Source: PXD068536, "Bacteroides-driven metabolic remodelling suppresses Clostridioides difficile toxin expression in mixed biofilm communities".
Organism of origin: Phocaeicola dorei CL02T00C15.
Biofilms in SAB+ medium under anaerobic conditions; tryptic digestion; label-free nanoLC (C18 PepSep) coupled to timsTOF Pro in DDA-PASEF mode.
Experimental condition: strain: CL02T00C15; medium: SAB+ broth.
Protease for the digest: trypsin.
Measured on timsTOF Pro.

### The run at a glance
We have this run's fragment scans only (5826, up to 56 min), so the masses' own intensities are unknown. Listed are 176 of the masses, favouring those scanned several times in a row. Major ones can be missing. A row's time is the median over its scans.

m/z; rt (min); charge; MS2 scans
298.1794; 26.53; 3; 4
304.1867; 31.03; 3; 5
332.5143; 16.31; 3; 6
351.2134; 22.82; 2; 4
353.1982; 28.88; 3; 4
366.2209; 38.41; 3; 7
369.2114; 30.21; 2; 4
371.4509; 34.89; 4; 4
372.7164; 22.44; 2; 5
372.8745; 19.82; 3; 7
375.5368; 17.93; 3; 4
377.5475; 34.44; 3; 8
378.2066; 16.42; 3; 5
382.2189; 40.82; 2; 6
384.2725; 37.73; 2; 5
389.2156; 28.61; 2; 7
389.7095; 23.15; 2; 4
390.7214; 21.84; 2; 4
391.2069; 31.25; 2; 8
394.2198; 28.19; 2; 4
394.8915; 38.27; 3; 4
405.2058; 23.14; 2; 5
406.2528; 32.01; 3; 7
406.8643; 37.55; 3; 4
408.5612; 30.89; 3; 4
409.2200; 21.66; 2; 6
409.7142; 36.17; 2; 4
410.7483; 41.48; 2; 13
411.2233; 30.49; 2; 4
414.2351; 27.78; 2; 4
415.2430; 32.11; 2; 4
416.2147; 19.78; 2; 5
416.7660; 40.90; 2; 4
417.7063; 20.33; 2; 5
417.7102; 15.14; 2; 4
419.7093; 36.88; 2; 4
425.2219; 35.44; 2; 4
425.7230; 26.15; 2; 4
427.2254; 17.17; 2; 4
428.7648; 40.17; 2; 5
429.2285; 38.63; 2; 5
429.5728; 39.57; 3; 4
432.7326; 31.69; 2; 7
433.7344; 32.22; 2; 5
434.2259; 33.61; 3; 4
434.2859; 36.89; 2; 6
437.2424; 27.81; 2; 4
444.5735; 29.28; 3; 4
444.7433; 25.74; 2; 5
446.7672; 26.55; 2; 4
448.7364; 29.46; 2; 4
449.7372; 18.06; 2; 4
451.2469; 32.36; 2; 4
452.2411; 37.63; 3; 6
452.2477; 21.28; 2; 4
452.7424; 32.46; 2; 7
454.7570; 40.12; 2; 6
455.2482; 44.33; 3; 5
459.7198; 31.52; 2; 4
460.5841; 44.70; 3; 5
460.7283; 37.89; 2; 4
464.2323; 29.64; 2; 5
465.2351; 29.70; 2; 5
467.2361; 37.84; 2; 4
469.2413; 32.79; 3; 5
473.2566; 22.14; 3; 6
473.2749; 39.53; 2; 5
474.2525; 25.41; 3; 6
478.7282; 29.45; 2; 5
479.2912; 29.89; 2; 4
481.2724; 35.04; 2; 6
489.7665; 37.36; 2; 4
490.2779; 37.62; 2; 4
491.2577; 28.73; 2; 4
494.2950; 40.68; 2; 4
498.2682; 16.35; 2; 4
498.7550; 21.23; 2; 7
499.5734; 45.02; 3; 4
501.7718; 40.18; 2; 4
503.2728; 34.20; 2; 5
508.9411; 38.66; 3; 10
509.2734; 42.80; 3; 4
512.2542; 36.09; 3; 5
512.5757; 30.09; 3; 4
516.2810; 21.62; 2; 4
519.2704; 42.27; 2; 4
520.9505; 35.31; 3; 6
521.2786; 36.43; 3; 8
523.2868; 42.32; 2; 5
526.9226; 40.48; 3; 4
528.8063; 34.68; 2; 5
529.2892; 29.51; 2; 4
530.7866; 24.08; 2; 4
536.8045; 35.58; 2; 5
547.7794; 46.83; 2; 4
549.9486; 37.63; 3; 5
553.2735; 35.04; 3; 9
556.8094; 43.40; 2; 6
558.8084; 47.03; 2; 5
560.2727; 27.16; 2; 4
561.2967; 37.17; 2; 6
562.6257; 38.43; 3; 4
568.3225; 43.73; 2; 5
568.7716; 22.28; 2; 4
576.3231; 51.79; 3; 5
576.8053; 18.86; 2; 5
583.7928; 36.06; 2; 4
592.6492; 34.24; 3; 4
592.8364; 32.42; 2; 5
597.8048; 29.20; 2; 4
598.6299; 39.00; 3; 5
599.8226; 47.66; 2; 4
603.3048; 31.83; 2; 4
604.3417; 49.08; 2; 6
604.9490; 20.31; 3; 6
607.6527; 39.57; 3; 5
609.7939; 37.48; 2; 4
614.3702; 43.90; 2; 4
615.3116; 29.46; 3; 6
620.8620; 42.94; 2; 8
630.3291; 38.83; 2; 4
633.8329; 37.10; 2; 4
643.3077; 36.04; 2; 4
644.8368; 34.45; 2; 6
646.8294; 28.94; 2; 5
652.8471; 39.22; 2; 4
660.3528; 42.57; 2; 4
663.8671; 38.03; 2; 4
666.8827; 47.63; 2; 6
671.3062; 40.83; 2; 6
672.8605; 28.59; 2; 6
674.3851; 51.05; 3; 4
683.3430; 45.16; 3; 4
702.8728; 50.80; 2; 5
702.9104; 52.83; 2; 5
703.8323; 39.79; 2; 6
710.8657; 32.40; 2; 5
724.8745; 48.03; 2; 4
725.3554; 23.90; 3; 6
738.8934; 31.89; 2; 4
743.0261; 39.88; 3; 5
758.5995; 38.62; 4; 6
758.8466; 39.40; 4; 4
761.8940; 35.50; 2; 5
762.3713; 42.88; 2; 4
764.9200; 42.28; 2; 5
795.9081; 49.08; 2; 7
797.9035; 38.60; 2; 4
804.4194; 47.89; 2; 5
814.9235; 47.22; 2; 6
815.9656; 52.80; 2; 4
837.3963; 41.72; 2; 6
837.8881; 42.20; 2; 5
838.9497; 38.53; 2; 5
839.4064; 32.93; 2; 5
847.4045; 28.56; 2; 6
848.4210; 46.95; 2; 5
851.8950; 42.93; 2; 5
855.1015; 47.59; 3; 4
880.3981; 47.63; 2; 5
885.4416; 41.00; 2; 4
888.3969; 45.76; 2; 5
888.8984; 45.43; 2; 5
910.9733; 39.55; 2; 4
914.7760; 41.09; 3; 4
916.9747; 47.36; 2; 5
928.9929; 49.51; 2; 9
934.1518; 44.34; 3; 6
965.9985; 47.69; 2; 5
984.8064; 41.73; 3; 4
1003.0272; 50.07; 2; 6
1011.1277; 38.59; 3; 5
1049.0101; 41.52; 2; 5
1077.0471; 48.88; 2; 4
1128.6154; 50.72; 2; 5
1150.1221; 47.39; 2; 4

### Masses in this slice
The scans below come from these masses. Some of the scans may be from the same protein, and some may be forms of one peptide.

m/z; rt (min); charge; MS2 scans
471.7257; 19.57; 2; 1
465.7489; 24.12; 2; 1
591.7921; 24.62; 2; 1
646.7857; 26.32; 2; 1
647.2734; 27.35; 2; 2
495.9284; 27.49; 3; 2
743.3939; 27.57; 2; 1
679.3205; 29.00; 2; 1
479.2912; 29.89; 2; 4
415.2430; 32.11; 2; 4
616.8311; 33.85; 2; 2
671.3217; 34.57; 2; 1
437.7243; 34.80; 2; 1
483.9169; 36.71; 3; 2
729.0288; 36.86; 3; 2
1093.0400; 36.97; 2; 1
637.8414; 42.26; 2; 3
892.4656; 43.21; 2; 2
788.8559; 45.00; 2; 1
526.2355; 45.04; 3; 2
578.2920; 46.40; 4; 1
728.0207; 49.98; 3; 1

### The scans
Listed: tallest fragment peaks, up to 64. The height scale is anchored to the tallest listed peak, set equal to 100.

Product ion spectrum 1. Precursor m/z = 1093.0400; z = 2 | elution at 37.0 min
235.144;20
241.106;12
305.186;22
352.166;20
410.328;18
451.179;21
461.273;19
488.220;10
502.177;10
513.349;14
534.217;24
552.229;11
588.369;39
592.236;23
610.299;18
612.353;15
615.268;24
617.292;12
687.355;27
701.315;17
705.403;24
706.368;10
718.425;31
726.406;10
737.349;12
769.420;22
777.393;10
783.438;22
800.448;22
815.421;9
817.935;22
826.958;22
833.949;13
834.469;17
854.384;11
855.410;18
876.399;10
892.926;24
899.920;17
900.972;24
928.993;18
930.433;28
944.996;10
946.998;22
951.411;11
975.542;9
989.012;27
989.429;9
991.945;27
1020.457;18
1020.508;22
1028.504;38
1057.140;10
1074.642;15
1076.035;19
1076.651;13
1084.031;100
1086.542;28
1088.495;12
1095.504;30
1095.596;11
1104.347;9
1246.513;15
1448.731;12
Plausible peptides:
  EYTGTGKPQEVEYDALVGTK (confidence 90%)
From: DUF3869 domain-containing protein (E1J06_15280, A0AAX2R639)
Peaks accounted for: 305.186 is y3+; 451.179 is b4+; 534.217 is b5-H2O+; 552.229 is b5+; 588.369 is y6+; 737.349 is b7+; 946.998 is y18++; 1028.504 is y19++; 1084.031 is precursor-H2O++; 1448.731 is y13+

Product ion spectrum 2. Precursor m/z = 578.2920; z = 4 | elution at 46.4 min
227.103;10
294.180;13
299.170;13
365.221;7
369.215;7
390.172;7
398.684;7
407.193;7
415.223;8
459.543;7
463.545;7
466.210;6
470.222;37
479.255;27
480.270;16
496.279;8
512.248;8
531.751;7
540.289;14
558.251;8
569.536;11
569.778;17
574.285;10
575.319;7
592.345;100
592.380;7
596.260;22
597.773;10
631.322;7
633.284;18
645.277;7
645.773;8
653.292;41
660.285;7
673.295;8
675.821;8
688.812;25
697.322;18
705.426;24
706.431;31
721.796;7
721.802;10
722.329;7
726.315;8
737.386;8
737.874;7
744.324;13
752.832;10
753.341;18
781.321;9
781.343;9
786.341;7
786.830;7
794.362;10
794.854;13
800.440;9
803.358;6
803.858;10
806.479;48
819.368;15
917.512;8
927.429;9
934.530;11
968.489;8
Plausible peptides:
  KDPEYWKDENAQTIINAFK (confidence 99%)
From: DUF4136 domain-containing protein (GKD17_04660, A0A858XJM5)
Peaks accounted for: 227.103 is b2-NH3+; 294.180 is y2+; 299.170 is internal-INA; 365.221 is y3+; 459.543 is b11+++; 470.222 is b4+; 479.255 is y4+; 531.751 is b8++; 575.319 is y5-NH3+; 592.345 is y5+; 596.260 is b9++; 633.284 is b5+; 653.292 is b10++; 688.812 is b11++; 705.426 is y6+; 737.386 is y13-H2O++; 737.874 is y13-NH3++; 744.324 is b12-NH3++; 752.832 is b12++; 794.362 is b13-H2O++; 794.854 is b13-NH3++; 803.358 is b13++; 803.858 is b13++ isotope; 806.479 is y7+; 819.368 is b6+; 917.512 is y8-NH3+; 934.530 is y8+

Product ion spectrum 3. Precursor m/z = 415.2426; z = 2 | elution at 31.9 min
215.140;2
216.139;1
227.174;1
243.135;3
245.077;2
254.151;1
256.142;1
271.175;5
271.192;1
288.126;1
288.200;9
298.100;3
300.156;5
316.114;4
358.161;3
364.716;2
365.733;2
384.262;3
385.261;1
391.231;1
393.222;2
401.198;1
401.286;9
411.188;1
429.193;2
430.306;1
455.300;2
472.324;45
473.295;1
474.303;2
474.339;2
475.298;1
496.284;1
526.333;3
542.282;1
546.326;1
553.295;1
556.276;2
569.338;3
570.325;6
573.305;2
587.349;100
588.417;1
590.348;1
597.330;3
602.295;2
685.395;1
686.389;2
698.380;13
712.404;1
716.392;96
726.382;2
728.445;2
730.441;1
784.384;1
Plausible peptides:
  LEELGIR (confidence 30%)
  LEEGLIR (confidence 25%)
The peaks leave doubt about the order of one residue pair.
From: Glycosyltransferase (RVH45_01535, A0AAE4LPY7), if the peptide is right
Peaks accounted for (top candidate): 215.140 is a2+; 243.135 is b2+; 271.175 is y2-NH3+; 288.200 is y2+; 300.156 is internal-ELG; 542.282 is b5+; 569.338 is y5-H2O+; 570.325 is y5-NH3+; 587.349 is y5+; 698.380 is y6-H2O+; 716.392 is y6+

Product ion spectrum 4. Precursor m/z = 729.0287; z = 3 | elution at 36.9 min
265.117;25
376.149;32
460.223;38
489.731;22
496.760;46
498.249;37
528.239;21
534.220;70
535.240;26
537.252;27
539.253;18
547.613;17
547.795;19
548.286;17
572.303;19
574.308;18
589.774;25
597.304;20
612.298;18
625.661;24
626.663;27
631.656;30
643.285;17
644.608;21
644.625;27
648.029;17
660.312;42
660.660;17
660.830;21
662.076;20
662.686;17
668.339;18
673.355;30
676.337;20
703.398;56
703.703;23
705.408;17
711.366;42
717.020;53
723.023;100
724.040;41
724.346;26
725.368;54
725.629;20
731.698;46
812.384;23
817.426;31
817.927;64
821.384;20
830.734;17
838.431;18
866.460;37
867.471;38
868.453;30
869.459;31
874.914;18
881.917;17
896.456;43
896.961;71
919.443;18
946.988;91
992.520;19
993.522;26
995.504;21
Plausible peptides:
  EYTGTGKPQEVEYDALVGTK (confidence 90%)
From: DUF3869 domain-containing protein (E1J06_15280, A0AAX2R639)
Peaks accounted for: 265.117 is a2+; 376.149 is b3-H2O+; 498.249 is y9++; 534.220 is b5-H2O+; 537.252 is b10-H2O++; 547.795 is y10++; 631.656 is y18+++; 660.312 is b12++; 676.337 is y12++; 703.398 is y7+; 723.023 is precursor-H2O+++; 817.426 is y15++; 866.460 is y8+; 867.471 is y8+ isotope; 896.456 is y17++; 896.961 is y17++ isotope; 946.988 is y18++; 995.504 is y9+

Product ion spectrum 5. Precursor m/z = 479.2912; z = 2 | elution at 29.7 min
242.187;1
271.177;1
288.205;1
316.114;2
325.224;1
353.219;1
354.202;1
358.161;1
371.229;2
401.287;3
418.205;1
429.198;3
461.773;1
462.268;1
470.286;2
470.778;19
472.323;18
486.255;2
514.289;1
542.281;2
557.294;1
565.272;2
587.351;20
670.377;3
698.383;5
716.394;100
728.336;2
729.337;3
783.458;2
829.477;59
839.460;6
Plausible peptides:
  KLEELGIR (confidence 90%)
  KLEEGLIR (confidence 10%)
The peaks leave doubt about the order of one residue pair.
From: Glycosyltransferase (RVH45_01535, A0AAE4LPY7)
Peaks accounted for (top candidate): 242.187 is b2+; 271.177 is y2-NH3+; 288.205 is y2+; 353.219 is b3-H2O+; 354.202 is b3-NH3+; 371.229 is b3+; 429.198 is internal-EELG; 470.286 is precursor-H2O++; 470.778 is precursor-NH3++; 587.351 is y5+; 670.377 is b6+; 698.383 is y6-H2O+; 716.394 is y6+; 783.458 is b7+; 829.477 is y7+

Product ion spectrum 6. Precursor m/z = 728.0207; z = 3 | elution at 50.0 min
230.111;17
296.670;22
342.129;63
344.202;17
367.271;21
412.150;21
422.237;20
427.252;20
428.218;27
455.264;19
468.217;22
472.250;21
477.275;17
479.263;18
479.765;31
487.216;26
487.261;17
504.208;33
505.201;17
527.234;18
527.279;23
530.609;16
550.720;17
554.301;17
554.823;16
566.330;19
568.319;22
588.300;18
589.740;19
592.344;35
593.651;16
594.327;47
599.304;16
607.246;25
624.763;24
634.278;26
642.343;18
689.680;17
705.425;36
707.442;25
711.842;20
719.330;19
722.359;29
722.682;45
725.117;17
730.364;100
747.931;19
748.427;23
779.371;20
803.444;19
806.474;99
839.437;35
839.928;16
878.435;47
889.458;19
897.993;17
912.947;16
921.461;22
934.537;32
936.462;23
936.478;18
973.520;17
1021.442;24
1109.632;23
Relative to scan 2, this peptide measures about 128.10 Da lighter. Shared peaks include that scan's y4+, y5+, y6+, y7+ and y8+. Shifted by that mass, divided by the ion's charge: that scan's b4+ to 342.129 (b3+ here), b11++ to 624.763 (b10++ here).
Plausible peptides:
  DPEYWKDENAQTIINAFK (confidence 90%)
From: DUF4136 domain-containing protein (GKD17_04660, A0A858XJM5)
Peaks accounted for: 342.129 is b3+; 479.263 is y4+; 487.216 is internal-KDEN; 505.201 is b4+; 592.344 is y5+; 624.763 is b10++; 689.680 is y17+++; 705.425 is y6+; 806.474 is y7+; 839.437 is y14++; 934.537 is y8+

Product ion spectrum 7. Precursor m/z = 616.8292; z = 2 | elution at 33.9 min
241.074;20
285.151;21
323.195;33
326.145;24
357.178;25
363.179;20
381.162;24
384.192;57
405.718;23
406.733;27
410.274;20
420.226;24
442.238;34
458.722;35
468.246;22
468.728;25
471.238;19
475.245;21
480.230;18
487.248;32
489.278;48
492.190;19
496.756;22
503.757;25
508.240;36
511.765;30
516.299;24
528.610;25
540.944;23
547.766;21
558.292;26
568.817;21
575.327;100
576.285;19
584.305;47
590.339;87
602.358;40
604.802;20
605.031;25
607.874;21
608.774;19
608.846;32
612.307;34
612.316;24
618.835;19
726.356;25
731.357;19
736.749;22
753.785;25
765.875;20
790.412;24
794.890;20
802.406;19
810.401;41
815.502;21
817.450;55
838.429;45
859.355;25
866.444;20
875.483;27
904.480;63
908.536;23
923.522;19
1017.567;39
Plausible peptides:
  TNLSSQISLNR (confidence 90%)
From: Glucosamine-6-phosphate deaminase (CE91St7_45280, A0AA37KRK6)
Peaks accounted for: 489.278 is y4+; 602.358 is y5+; 817.450 is y7+; 904.480 is y8+; 1017.567 is y9+

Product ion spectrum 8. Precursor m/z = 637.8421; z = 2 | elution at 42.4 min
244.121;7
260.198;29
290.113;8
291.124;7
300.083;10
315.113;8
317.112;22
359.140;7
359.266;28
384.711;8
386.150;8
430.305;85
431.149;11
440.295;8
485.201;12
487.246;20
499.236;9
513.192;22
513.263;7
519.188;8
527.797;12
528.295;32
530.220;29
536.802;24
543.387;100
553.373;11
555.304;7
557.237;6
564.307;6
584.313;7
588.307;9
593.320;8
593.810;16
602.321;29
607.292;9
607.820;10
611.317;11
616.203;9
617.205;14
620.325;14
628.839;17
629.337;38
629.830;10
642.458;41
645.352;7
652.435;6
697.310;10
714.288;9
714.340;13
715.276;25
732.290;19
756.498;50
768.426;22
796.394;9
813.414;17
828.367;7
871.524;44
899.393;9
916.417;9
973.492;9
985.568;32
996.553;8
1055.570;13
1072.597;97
Plausible peptides:
  AMSNDNVIAVLK (confidence 99%)
From: DUF3869 domain-containing protein (E1J06_15280, A0AAX2R639)
Peaks accounted for: 260.198 is y2+; 290.113 is b3+; 317.112 is internal-SND; 359.266 is y3+; 386.150 is b4-H2O+; 430.305 is y4+; 431.149 is internal-SNDN; 519.188 is b5+; 527.797 is y10-H2O++; 528.295 is y10-NH3++; 536.802 is y10++; 543.387 is y5+; 593.320 is y11-H2O++; 593.810 is y11-NH3++; 602.321 is y11++; 616.203 is b6-NH3+; 628.839 is precursor-H2O++; 629.337 is precursor-NH3++; 642.458 is y6+; 714.288 is b7-H2O+; 715.276 is b7-NH3+; 732.290 is b7+; 756.498 is y7+; 828.367 is b8-NH3+; 871.524 is y8+; 899.393 is b9-NH3+; 916.417 is b9+; 985.568 is y9+; 1055.570 is y10-NH3+; 1072.597 is y10+

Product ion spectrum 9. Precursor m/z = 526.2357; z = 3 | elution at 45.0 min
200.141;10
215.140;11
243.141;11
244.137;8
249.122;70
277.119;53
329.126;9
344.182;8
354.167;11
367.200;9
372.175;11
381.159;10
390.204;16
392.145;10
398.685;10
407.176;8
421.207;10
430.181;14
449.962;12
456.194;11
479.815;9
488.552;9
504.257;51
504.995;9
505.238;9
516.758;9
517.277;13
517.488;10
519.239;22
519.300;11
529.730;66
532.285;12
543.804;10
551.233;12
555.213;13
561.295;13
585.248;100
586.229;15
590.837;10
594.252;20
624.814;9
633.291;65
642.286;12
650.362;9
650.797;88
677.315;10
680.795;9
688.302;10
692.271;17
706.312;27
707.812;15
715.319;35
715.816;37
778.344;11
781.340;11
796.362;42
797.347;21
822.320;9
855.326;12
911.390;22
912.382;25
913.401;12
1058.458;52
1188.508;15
Plausible peptides:
  FELEFDYEHYGK (confidence 99%)
From: PCMD domain-containing protein (RVH45_19965, A0AAE4LX53)
Peaks accounted for: 249.122 is a2+; 277.119 is b2+; 354.167 is internal-ELE-H2O; 367.200 is y3+; 372.175 is internal-ELE; 390.204 is b3+; 392.145 is internal-EFD; 398.685 is y6++; 456.194 is y7++; 504.257 is y4+; 519.239 is b4+; 529.730 is y8++; 555.213 is internal-EFDY; 585.248 is y9-H2O++; 594.252 is y9++; 633.291 is y5+; 642.286 is y10-NH3++; 650.797 is y10++; 706.312 is y11-H2O++; 715.319 is y11++; 715.816 is y11++ isotope; 778.344 is y6-H2O+; 781.340 is b6+; 796.362 is y6+; 911.390 is y7+; 1058.458 is y8+

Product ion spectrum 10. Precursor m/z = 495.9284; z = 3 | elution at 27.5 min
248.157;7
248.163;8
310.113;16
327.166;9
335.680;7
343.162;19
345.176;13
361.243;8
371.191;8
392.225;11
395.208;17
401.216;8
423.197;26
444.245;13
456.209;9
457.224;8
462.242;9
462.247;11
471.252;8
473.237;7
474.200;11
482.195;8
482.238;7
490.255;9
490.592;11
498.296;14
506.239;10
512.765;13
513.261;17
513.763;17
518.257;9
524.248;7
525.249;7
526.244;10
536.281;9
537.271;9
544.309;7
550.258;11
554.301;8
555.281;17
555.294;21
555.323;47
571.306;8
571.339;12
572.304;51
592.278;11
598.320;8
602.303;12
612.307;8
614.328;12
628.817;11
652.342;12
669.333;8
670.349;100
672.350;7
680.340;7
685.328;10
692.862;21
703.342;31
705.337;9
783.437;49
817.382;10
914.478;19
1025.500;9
Plausible peptides:
  TKDVQMLDGHITK (confidence 99%)
From: PCMD domain-containing protein (RVH45_19965, A0AAE4LX53)
Peaks accounted for: 248.163 is y2+; 310.113 is internal-DGH; 327.166 is b3-H2O+; 335.680 is y6++; 343.162 is internal-DVQ; 345.176 is b3+; 361.243 is y3+; 392.225 is y7++; 423.197 is internal-LDGH; 444.245 is b4+; 457.224 is b8-H2O++; 462.247 is y12+++; 471.252 is internal-KDVQ; 474.200 is internal-DVQM; 490.255 is precursor-NH3+++; 490.592 is precursor-NH3+++ isotope; 498.296 is y4+; 512.765 is y9-H2O++; 513.261 is y9-NH3++; 513.763 is y9-NH3++ isotope; 544.309 is a5+; 554.301 is b5-H2O+; 555.281 is b5-NH3+; 555.323 is y5+; 571.306 is y10++; 572.304 is b5+; 628.817 is y11++; 652.342 is y6-H2O+; 670.349 is y6+; 685.328 is b6-H2O+; 692.862 is y12++; 703.342 is b6+; 783.437 is y7+; 914.478 is y8+; 1025.500 is y9-NH3+

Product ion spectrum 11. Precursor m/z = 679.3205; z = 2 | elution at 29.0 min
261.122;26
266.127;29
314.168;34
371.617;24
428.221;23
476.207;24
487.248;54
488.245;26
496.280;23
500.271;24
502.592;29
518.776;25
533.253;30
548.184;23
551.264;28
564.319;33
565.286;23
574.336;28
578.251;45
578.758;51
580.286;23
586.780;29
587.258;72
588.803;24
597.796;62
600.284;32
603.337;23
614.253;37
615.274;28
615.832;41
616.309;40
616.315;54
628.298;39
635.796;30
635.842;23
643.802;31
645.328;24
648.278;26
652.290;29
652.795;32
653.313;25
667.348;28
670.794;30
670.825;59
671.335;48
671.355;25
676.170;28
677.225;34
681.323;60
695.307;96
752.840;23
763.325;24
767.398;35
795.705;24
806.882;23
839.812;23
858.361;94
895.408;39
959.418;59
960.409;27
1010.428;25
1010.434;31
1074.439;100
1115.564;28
Plausible peptides:
  ALVDTYDNM[Oxidation]ATK (confidence 99%)
From: DUF3869 domain-containing protein (E1J06_15280, A0AAX2R639)
Peaks accounted for: 500.271 is b5+; 578.251 is y10-H2O++; 578.758 is y10-H2O++ isotope; 580.286 is y5+; 587.258 is y10++; 643.802 is y11++; 645.328 is b6-H2O+; 670.794 is precursor-NH3++; 695.307 is y6+; 858.361 is y7+; 959.418 is y8+; 1074.439 is y9+

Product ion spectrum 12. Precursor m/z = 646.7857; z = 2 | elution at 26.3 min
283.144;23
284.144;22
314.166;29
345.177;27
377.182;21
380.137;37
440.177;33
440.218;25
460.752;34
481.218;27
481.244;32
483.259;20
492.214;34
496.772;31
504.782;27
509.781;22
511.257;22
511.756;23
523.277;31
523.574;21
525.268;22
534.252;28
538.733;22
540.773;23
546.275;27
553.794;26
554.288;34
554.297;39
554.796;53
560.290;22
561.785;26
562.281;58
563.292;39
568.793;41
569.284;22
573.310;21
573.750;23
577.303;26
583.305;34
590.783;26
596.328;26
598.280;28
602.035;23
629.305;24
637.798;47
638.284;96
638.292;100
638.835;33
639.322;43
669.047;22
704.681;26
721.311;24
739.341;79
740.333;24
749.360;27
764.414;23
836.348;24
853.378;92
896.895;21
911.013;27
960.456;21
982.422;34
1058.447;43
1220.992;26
Plausible peptides:
  FYENGEYTNR (confidence 90%)
From: PCMD domain-containing protein (RVH45_19965, A0AAE4LX53)
Peaks accounted for: 283.144 is a2+; 440.177 is b3+; 739.341 is y6+; 836.348 is y7-NH3+; 853.378 is y7+; 982.422 is y8+

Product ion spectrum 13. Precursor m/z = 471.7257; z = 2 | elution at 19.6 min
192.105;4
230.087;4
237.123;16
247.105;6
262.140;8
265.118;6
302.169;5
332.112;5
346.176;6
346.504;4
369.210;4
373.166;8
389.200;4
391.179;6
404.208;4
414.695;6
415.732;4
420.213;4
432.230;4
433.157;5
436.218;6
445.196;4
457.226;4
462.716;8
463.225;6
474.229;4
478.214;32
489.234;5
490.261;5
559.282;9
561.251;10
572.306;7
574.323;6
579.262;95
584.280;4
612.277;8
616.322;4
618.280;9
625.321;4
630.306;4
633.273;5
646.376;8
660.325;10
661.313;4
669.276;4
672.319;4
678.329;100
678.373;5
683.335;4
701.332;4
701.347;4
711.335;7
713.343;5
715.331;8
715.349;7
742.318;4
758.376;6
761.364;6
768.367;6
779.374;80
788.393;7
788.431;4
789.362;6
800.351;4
Plausible peptides:
  YTVTSEDK (confidence 99%)
From: PCMD domain-containing protein (RVH45_19965, A0AAE4LX53)
Peaks accounted for: 237.123 is a2+; 247.105 is b2-H2O+; 262.140 is y2+; 265.118 is b2+; 302.169 is internal-TVT; 346.176 is b3-H2O+; 373.166 is y3-H2O+; 389.200 is internal-TVTS; 391.179 is y3+; 433.157 is internal-TSED; 462.716 is precursor-H2O++; 478.214 is y4+; 561.251 is y5-H2O+; 579.262 is y5+; 660.325 is y6-H2O+; 678.329 is y6+; 761.364 is y7-H2O+; 779.374 is y7+

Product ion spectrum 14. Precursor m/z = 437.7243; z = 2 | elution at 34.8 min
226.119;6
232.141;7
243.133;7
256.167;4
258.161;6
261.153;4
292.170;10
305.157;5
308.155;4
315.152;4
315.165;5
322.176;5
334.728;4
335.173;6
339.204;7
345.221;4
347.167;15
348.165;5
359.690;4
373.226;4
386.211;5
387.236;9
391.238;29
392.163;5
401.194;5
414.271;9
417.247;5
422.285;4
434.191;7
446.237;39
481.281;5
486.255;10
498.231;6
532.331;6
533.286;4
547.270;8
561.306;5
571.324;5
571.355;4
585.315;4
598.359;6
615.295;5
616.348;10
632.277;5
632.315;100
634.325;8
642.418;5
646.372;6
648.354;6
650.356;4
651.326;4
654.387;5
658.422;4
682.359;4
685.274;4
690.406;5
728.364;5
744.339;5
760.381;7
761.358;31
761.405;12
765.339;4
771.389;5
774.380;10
Plausible peptides:
  LEWVDGR (confidence 99%)
From: Lipoprotein (RVH45_13235, A0AAE4LUC0)
Peaks accounted for: 232.141 is y2+; 243.133 is b2+; 347.167 is y3+; 446.237 is y4+; 615.295 is y5-NH3+; 632.315 is y5+; 744.339 is y6-NH3+; 761.358 is y6+

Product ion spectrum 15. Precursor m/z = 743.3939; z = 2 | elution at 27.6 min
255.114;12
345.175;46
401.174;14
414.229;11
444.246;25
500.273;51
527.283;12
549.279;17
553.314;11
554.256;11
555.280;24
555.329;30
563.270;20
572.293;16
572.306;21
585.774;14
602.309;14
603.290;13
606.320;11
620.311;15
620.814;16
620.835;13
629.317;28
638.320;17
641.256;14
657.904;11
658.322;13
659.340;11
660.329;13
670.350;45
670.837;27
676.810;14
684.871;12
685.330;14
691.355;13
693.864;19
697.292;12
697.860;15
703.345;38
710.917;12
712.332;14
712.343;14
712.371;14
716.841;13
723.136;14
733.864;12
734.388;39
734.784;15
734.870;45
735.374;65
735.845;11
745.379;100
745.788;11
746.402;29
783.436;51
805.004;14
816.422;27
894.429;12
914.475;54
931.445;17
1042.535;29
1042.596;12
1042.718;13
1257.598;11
Same neutral mass as scan 10, at another charge and at about the same time. The peaks in common include scan 10's b3+, b4+, b5+, b6+, y5+, y6+, y7+ and y8+.
Plausible peptides:
  TKDVQMLDGHITK (confidence 99%)
From: PCMD domain-containing protein (RVH45_19965, A0AAE4LX53)
Peaks accounted for: 345.175 is b3+; 444.246 is b4+; 555.280 is b5-NH3+; 555.329 is y5+; 563.270 is b10++; 572.306 is b5+; 620.311 is y11-NH3++; 620.814 is y11-NH3++ isotope; 670.350 is y6+; 685.330 is b6-H2O+; 703.345 is b6+; 734.388 is precursor-H2O++; 734.870 is precursor-NH3++; 735.374 is precursor-NH3++ isotope; 783.436 is y7+; 816.422 is b7+; 914.475 is y8+; 931.445 is b8+; 1042.535 is y9+

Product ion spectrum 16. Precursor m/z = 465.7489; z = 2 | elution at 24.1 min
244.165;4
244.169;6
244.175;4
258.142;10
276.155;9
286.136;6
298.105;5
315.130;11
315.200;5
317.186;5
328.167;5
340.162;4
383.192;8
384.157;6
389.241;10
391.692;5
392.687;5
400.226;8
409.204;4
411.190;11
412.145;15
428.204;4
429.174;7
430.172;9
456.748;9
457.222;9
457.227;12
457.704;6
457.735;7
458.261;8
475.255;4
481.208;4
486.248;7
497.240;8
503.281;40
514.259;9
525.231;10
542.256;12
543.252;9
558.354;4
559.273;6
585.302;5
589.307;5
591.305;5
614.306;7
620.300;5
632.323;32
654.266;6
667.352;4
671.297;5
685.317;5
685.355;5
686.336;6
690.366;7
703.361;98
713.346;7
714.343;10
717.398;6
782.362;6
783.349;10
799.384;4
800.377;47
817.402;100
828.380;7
Plausible peptides:
  LNAENIEK (confidence 99%)
From: Peptidyl-prolyl cis-trans isomerase (CE91St7_17050, A0A076II47)
Peaks accounted for: 258.142 is y2-H2O+; 276.155 is y2+; 315.130 is internal-NAE; 389.241 is y3+; 409.204 is y7++; 411.190 is b4-NH3+; 429.174 is internal-NAEN; 503.281 is y4+; 514.259 is a5+; 525.231 is b5-NH3+; 542.256 is b5+; 632.323 is y5+; 685.355 is y6-H2O+; 686.336 is y6-NH3+; 703.361 is y6+; 800.377 is y7-NH3+; 817.402 is y7+

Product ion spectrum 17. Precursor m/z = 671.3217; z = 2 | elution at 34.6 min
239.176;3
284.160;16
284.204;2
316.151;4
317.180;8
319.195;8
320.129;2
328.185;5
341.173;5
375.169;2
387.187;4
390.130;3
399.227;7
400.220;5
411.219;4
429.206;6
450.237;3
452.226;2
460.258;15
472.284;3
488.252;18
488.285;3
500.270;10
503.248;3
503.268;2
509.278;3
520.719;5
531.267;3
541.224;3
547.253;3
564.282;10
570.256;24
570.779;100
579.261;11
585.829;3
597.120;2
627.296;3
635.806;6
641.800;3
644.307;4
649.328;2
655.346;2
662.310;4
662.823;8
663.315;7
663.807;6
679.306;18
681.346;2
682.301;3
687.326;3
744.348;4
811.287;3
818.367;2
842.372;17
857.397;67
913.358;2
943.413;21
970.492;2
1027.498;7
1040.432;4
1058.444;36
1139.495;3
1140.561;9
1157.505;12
Against scan 11, the neutral mass is about 16.00 Da lighter. The peaks in common include that scan's b5+. Shifted by that mass: scan 11's y5+ to 564.282, y6+ to 679.306, y7+ to 842.372, y8+ to 943.413, y9+ to 1058.444.
Plausible peptides:
  ALVDTYDNMATK (confidence 99%)
From: DUF3869 domain-containing protein (E1J06_15280, A0AAX2R639)
Peaks accounted for: 316.151 is internal-VDT; 319.195 is y3+; 328.185 is internal-LVD; 399.227 is b4+; 450.237 is y4+; 500.270 is b5+; 520.719 is y9-H2O++; 547.253 is y5-NH3+; 564.282 is y5+; 570.256 is y10-H2O++; 579.261 is y10++; 627.296 is y11-NH3++; 635.806 is y11++; 662.310 is precursor-H2O++; 679.306 is y6+; 842.372 is y7+; 943.413 is y8+; 1040.432 is y9-H2O+; 1058.444 is y9+; 1139.495 is y10-H2O+; 1157.505 is y10+

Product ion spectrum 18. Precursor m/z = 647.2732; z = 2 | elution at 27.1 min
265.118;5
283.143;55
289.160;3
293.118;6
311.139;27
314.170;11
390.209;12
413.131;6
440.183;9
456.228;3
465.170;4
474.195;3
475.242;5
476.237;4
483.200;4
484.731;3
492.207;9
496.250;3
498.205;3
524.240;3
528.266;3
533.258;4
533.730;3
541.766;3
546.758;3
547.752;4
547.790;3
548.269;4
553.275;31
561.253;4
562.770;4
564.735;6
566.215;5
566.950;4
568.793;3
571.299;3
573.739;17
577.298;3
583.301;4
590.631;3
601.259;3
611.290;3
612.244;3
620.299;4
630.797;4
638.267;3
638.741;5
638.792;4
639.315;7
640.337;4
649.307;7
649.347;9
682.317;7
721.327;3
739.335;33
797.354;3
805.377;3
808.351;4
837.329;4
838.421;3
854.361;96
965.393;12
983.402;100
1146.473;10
Relative to scan 12, this peptide measures about 0.97 Da heavier. The peaks in common include that scan's b3+ and y6+. Moved by the same mass: that scan's y7+ to 854.361, y8+ to 983.402.
Plausible peptides:
  FYEN[Deamidated]GEYTNR (confidence 99%)
From: PCMD domain-containing protein (RVH45_19965, A0AAE4LX53)
Peaks accounted for: 265.118 is internal-YT; 283.143 is a2+; 289.160 is y2+; 311.139 is b2+; 390.209 is y3+; 440.183 is b3+; 483.200 is y8-H2O++; 492.207 is y8++; 553.275 is y4+; 564.735 is y9-H2O++; 573.739 is y9++; 638.267 is precursor-H2O++; 682.317 is y5+; 721.327 is y6-H2O+; 739.335 is y6+; 837.329 is y7-NH3+; 854.361 is y7+; 965.393 is y8-H2O+; 983.402 is y8+; 1146.473 is y9+

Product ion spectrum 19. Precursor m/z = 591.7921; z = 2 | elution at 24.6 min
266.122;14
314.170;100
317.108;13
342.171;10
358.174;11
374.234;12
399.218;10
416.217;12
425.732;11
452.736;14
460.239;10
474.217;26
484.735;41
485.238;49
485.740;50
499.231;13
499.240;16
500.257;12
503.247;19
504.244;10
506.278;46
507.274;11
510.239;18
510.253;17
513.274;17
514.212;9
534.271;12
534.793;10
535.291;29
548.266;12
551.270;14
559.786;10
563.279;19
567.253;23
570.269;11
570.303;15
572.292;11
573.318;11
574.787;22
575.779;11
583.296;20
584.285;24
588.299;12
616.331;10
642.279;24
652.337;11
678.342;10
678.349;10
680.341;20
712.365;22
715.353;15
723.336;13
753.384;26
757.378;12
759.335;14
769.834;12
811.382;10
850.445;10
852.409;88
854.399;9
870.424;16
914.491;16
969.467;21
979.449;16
Plausible peptides:
  GSGDIHISPDGK (confidence 99%)
From: Lactonase family protein (E1J06_02205, A0AAX2R0C4)
Peaks accounted for: 317.108 is b4+; 416.217 is y4+; 485.238 is y5-H2O+; 503.247 is y5+; 563.279 is y11++; 567.253 is b6+; 616.331 is y6+; 680.341 is b7+; 753.384 is y7+; 979.449 is b10+

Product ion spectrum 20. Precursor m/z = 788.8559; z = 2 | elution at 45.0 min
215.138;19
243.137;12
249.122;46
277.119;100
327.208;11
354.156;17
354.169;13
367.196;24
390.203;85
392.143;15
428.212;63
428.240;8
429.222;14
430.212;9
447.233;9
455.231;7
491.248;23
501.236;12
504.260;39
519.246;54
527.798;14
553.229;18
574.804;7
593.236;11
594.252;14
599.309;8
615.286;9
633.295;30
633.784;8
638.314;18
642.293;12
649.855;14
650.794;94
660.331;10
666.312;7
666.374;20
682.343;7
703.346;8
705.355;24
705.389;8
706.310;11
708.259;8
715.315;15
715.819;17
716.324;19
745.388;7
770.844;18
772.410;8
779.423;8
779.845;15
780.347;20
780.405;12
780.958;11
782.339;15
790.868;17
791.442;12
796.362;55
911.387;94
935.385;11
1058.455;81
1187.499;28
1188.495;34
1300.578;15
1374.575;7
The same neutral mass as scan 9, in a different charge state and at about the same time. Recurring here: scan 9's y4+, y5+, y6+, y7+, y8+, y9++, y10++ and y11++.
Plausible peptides:
  FELEFDYEHYGK (confidence 99%)
From: PCMD domain-containing protein (RVH45_19965, A0AAE4LX53)
Peaks accounted for: 249.122 is a2+; 277.119 is b2+; 367.196 is y3+; 390.203 is b3+; 392.143 is internal-EFD; 491.248 is a4+; 501.236 is b4-H2O+; 504.260 is y4+; 519.246 is b4+; 593.236 is internal-YEHY; 594.252 is y9++; 615.286 is y5-H2O+; 633.295 is y5+; 638.314 is a5+; 650.794 is y10++; 666.312 is b5+; 706.310 is y11-H2O++; 715.315 is y11++; 715.819 is y11++ isotope; 716.324 is y11++ 2nd isotope; 779.845 is precursor-H2O++; 780.347 is precursor-H2O++ isotope; 796.362 is y6+; 911.387 is y7+; 1058.455 is y8+; 1187.499 is y9+; 1188.495 is y9+ isotope; 1300.578 is y10+

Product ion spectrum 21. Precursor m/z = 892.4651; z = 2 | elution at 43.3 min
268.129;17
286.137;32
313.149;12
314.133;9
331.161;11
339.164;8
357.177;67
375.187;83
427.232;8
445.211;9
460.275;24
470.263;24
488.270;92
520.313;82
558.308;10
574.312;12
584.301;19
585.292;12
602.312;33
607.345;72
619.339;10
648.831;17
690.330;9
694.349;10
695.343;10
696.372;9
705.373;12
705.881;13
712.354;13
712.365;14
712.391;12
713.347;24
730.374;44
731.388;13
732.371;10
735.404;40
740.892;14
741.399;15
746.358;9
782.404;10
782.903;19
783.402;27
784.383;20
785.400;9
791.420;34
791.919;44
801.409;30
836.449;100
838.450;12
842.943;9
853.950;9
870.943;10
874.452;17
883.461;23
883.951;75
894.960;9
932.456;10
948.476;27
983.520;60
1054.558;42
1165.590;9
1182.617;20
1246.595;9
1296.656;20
Plausible peptides:
  TTTAINQAFTQSPYLK (confidence 99%)
From: DUF4136 domain-containing protein (GKD17_04660, A0A858XJM5)
Peaks accounted for: 286.137 is b3-H2O+; 313.149 is internal-QSP; 357.177 is b4-H2O+; 375.187 is b4+; 427.232 is internal-AINQ; 460.275 is a5+; 470.263 is b5-H2O+; 488.270 is b5+; 520.313 is y4+; 584.301 is b6-H2O+; 585.292 is b6-NH3+; 602.312 is b6+; 607.345 is y5+; 648.831 is y11++; 696.372 is y12-H2O++; 705.373 is y12++; 712.365 is b7-H2O+; 713.347 is b7-NH3+; 730.374 is b7+; 732.371 is y13-NH3++; 735.404 is y6+; 740.892 is y13++; 741.399 is y13++ isotope; 782.404 is y14-H2O++; 782.903 is y14-NH3++; 783.402 is b8-H2O+; 784.383 is b8-NH3+; 791.420 is y14++; 791.919 is y14++ isotope; 801.409 is b8+; 836.449 is y7+; 883.461 is precursor-H2O++; 883.951 is precursor-NH3++; 948.476 is b9+; 983.520 is y8+; 1054.558 is y9+; 1165.590 is y10-NH3+; 1182.617 is y10+; 1246.595 is b12-H2O+; 1296.656 is y11+

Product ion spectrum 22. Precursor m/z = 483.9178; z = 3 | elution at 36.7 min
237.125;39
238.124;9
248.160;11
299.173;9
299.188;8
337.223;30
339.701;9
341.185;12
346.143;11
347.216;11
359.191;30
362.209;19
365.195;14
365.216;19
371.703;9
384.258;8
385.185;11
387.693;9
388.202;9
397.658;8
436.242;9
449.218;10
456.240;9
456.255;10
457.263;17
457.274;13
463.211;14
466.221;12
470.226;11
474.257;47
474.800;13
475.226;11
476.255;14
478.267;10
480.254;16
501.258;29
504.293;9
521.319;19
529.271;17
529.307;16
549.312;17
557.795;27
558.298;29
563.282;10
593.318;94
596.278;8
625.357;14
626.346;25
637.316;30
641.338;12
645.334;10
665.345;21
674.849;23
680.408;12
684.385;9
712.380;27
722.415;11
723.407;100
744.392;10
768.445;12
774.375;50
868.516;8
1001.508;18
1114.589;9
Plausible peptides:
  TYAINIHYPETK (confidence 99%)
From: PCMD domain-containing protein (RVH45_19965, A0AAE4LX53)
Peaks accounted for: 237.125 is a2+; 248.160 is y2+; 299.173 is internal-AIN; 359.191 is y3-H2O+; 365.195 is internal-NIH; 387.693 is y6++; 456.240 is y4-H2O+; 474.257 is y4+; 501.258 is y8++; 557.795 is y9++; 558.298 is y9++ isotope; 563.282 is b5+; 593.318 is y10++; 637.316 is y5+; 674.849 is y11++; 774.375 is y6+; 1001.508 is y8+; 1114.589 is y9+

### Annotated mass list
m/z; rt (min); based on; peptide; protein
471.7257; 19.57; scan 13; YTVTSEDK; PCMD domain-containing protein (A0AAE4LX53)
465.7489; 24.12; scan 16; LNAENIEK; Peptidyl-prolyl cis-trans isomerase (A0A076II47)
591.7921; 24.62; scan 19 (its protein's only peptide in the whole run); GSGDIHISPDGK; Lactonase family protein (A0AAX2R0C4) (rests on one peptide)
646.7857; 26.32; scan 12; FYENGEYTNR; PCMD domain-containing protein (A0AAE4LX53)
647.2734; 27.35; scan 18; FYEN[Deamidated]GEYTNR; PCMD domain-containing protein (A0AAE4LX53)
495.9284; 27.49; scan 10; TKDVQMLDGHITK; PCMD domain-containing protein (A0AAE4LX53)
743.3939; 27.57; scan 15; TKDVQMLDGHITK; PCMD domain-containing protein (A0AAE4LX53)
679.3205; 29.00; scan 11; ALVDTYDNM[Oxidation]ATK; DUF3869 domain-containing protein (A0AAX2R639)
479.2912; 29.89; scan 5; KLEELGIR; Glycosyltransferase (A0AAE4LPY7)
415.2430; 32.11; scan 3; LEELGIR (only a guess); Glycosyltransferase (A0AAE4LPY7), if the peptide is right
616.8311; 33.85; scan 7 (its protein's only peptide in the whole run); TNLSSQISLNR; Glucosamine-6-phosphate deaminase (A0AA37KRK6) (rests on one peptide)
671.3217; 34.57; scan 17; ALVDTYDNMATK; DUF3869 domain-containing protein (A0AAX2R639)
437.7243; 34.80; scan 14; LEWVDGR; Lipoprotein (A0AAE4LUC0)
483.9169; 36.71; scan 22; TYAINIHYPETK; PCMD domain-containing protein (A0AAE4LX53)
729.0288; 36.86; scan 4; EYTGTGKPQEVEYDALVGTK; DUF3869 domain-containing protein (A0AAX2R639)
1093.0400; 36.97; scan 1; EYTGTGKPQEVEYDALVGTK; DUF3869 domain-containing protein (A0AAX2R639)
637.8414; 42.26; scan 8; AMSNDNVIAVLK; DUF3869 domain-containing protein (A0AAX2R639)
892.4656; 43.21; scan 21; TTTAINQAFTQSPYLK; DUF4136 domain-containing protein (A0A858XJM5)
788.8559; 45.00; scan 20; FELEFDYEHYGK; PCMD domain-containing protein (A0AAE4LX53)
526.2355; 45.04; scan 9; FELEFDYEHYGK; PCMD domain-containing protein (A0AAE4LX53)
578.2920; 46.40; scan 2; KDPEYWKDENAQTIINAFK; DUF4136 domain-containing protein (A0A858XJM5)
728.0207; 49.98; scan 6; DPEYWKDENAQTIINAFK; DUF4136 domain-containing protein (A0A858XJM5)

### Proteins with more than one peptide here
- Scans 1, 4, 8, 11 and 17: 3 peptides of DUF3869 domain-containing protein (E1J06_15280, A0AAX2R639). These scans cover residues 151-170 and 189-212 of its 289 residues.
- Scans 2, 6 and 21: 3 peptides of DUF4136 domain-containing protein (GKD17_04660, A0A858XJM5). These scans cover residues 61-79 and 196-211 of its 212 residues.
- Scans 9, 10, 12, 13, 15, 18, 20 and 22: 5 peptides of PCMD domain-containing protein (RVH45_19965, A0AAE4LX53). These scans cover residues 103-110, 115-126, 267-276, 290-302 and 328-339 of its 388 residues.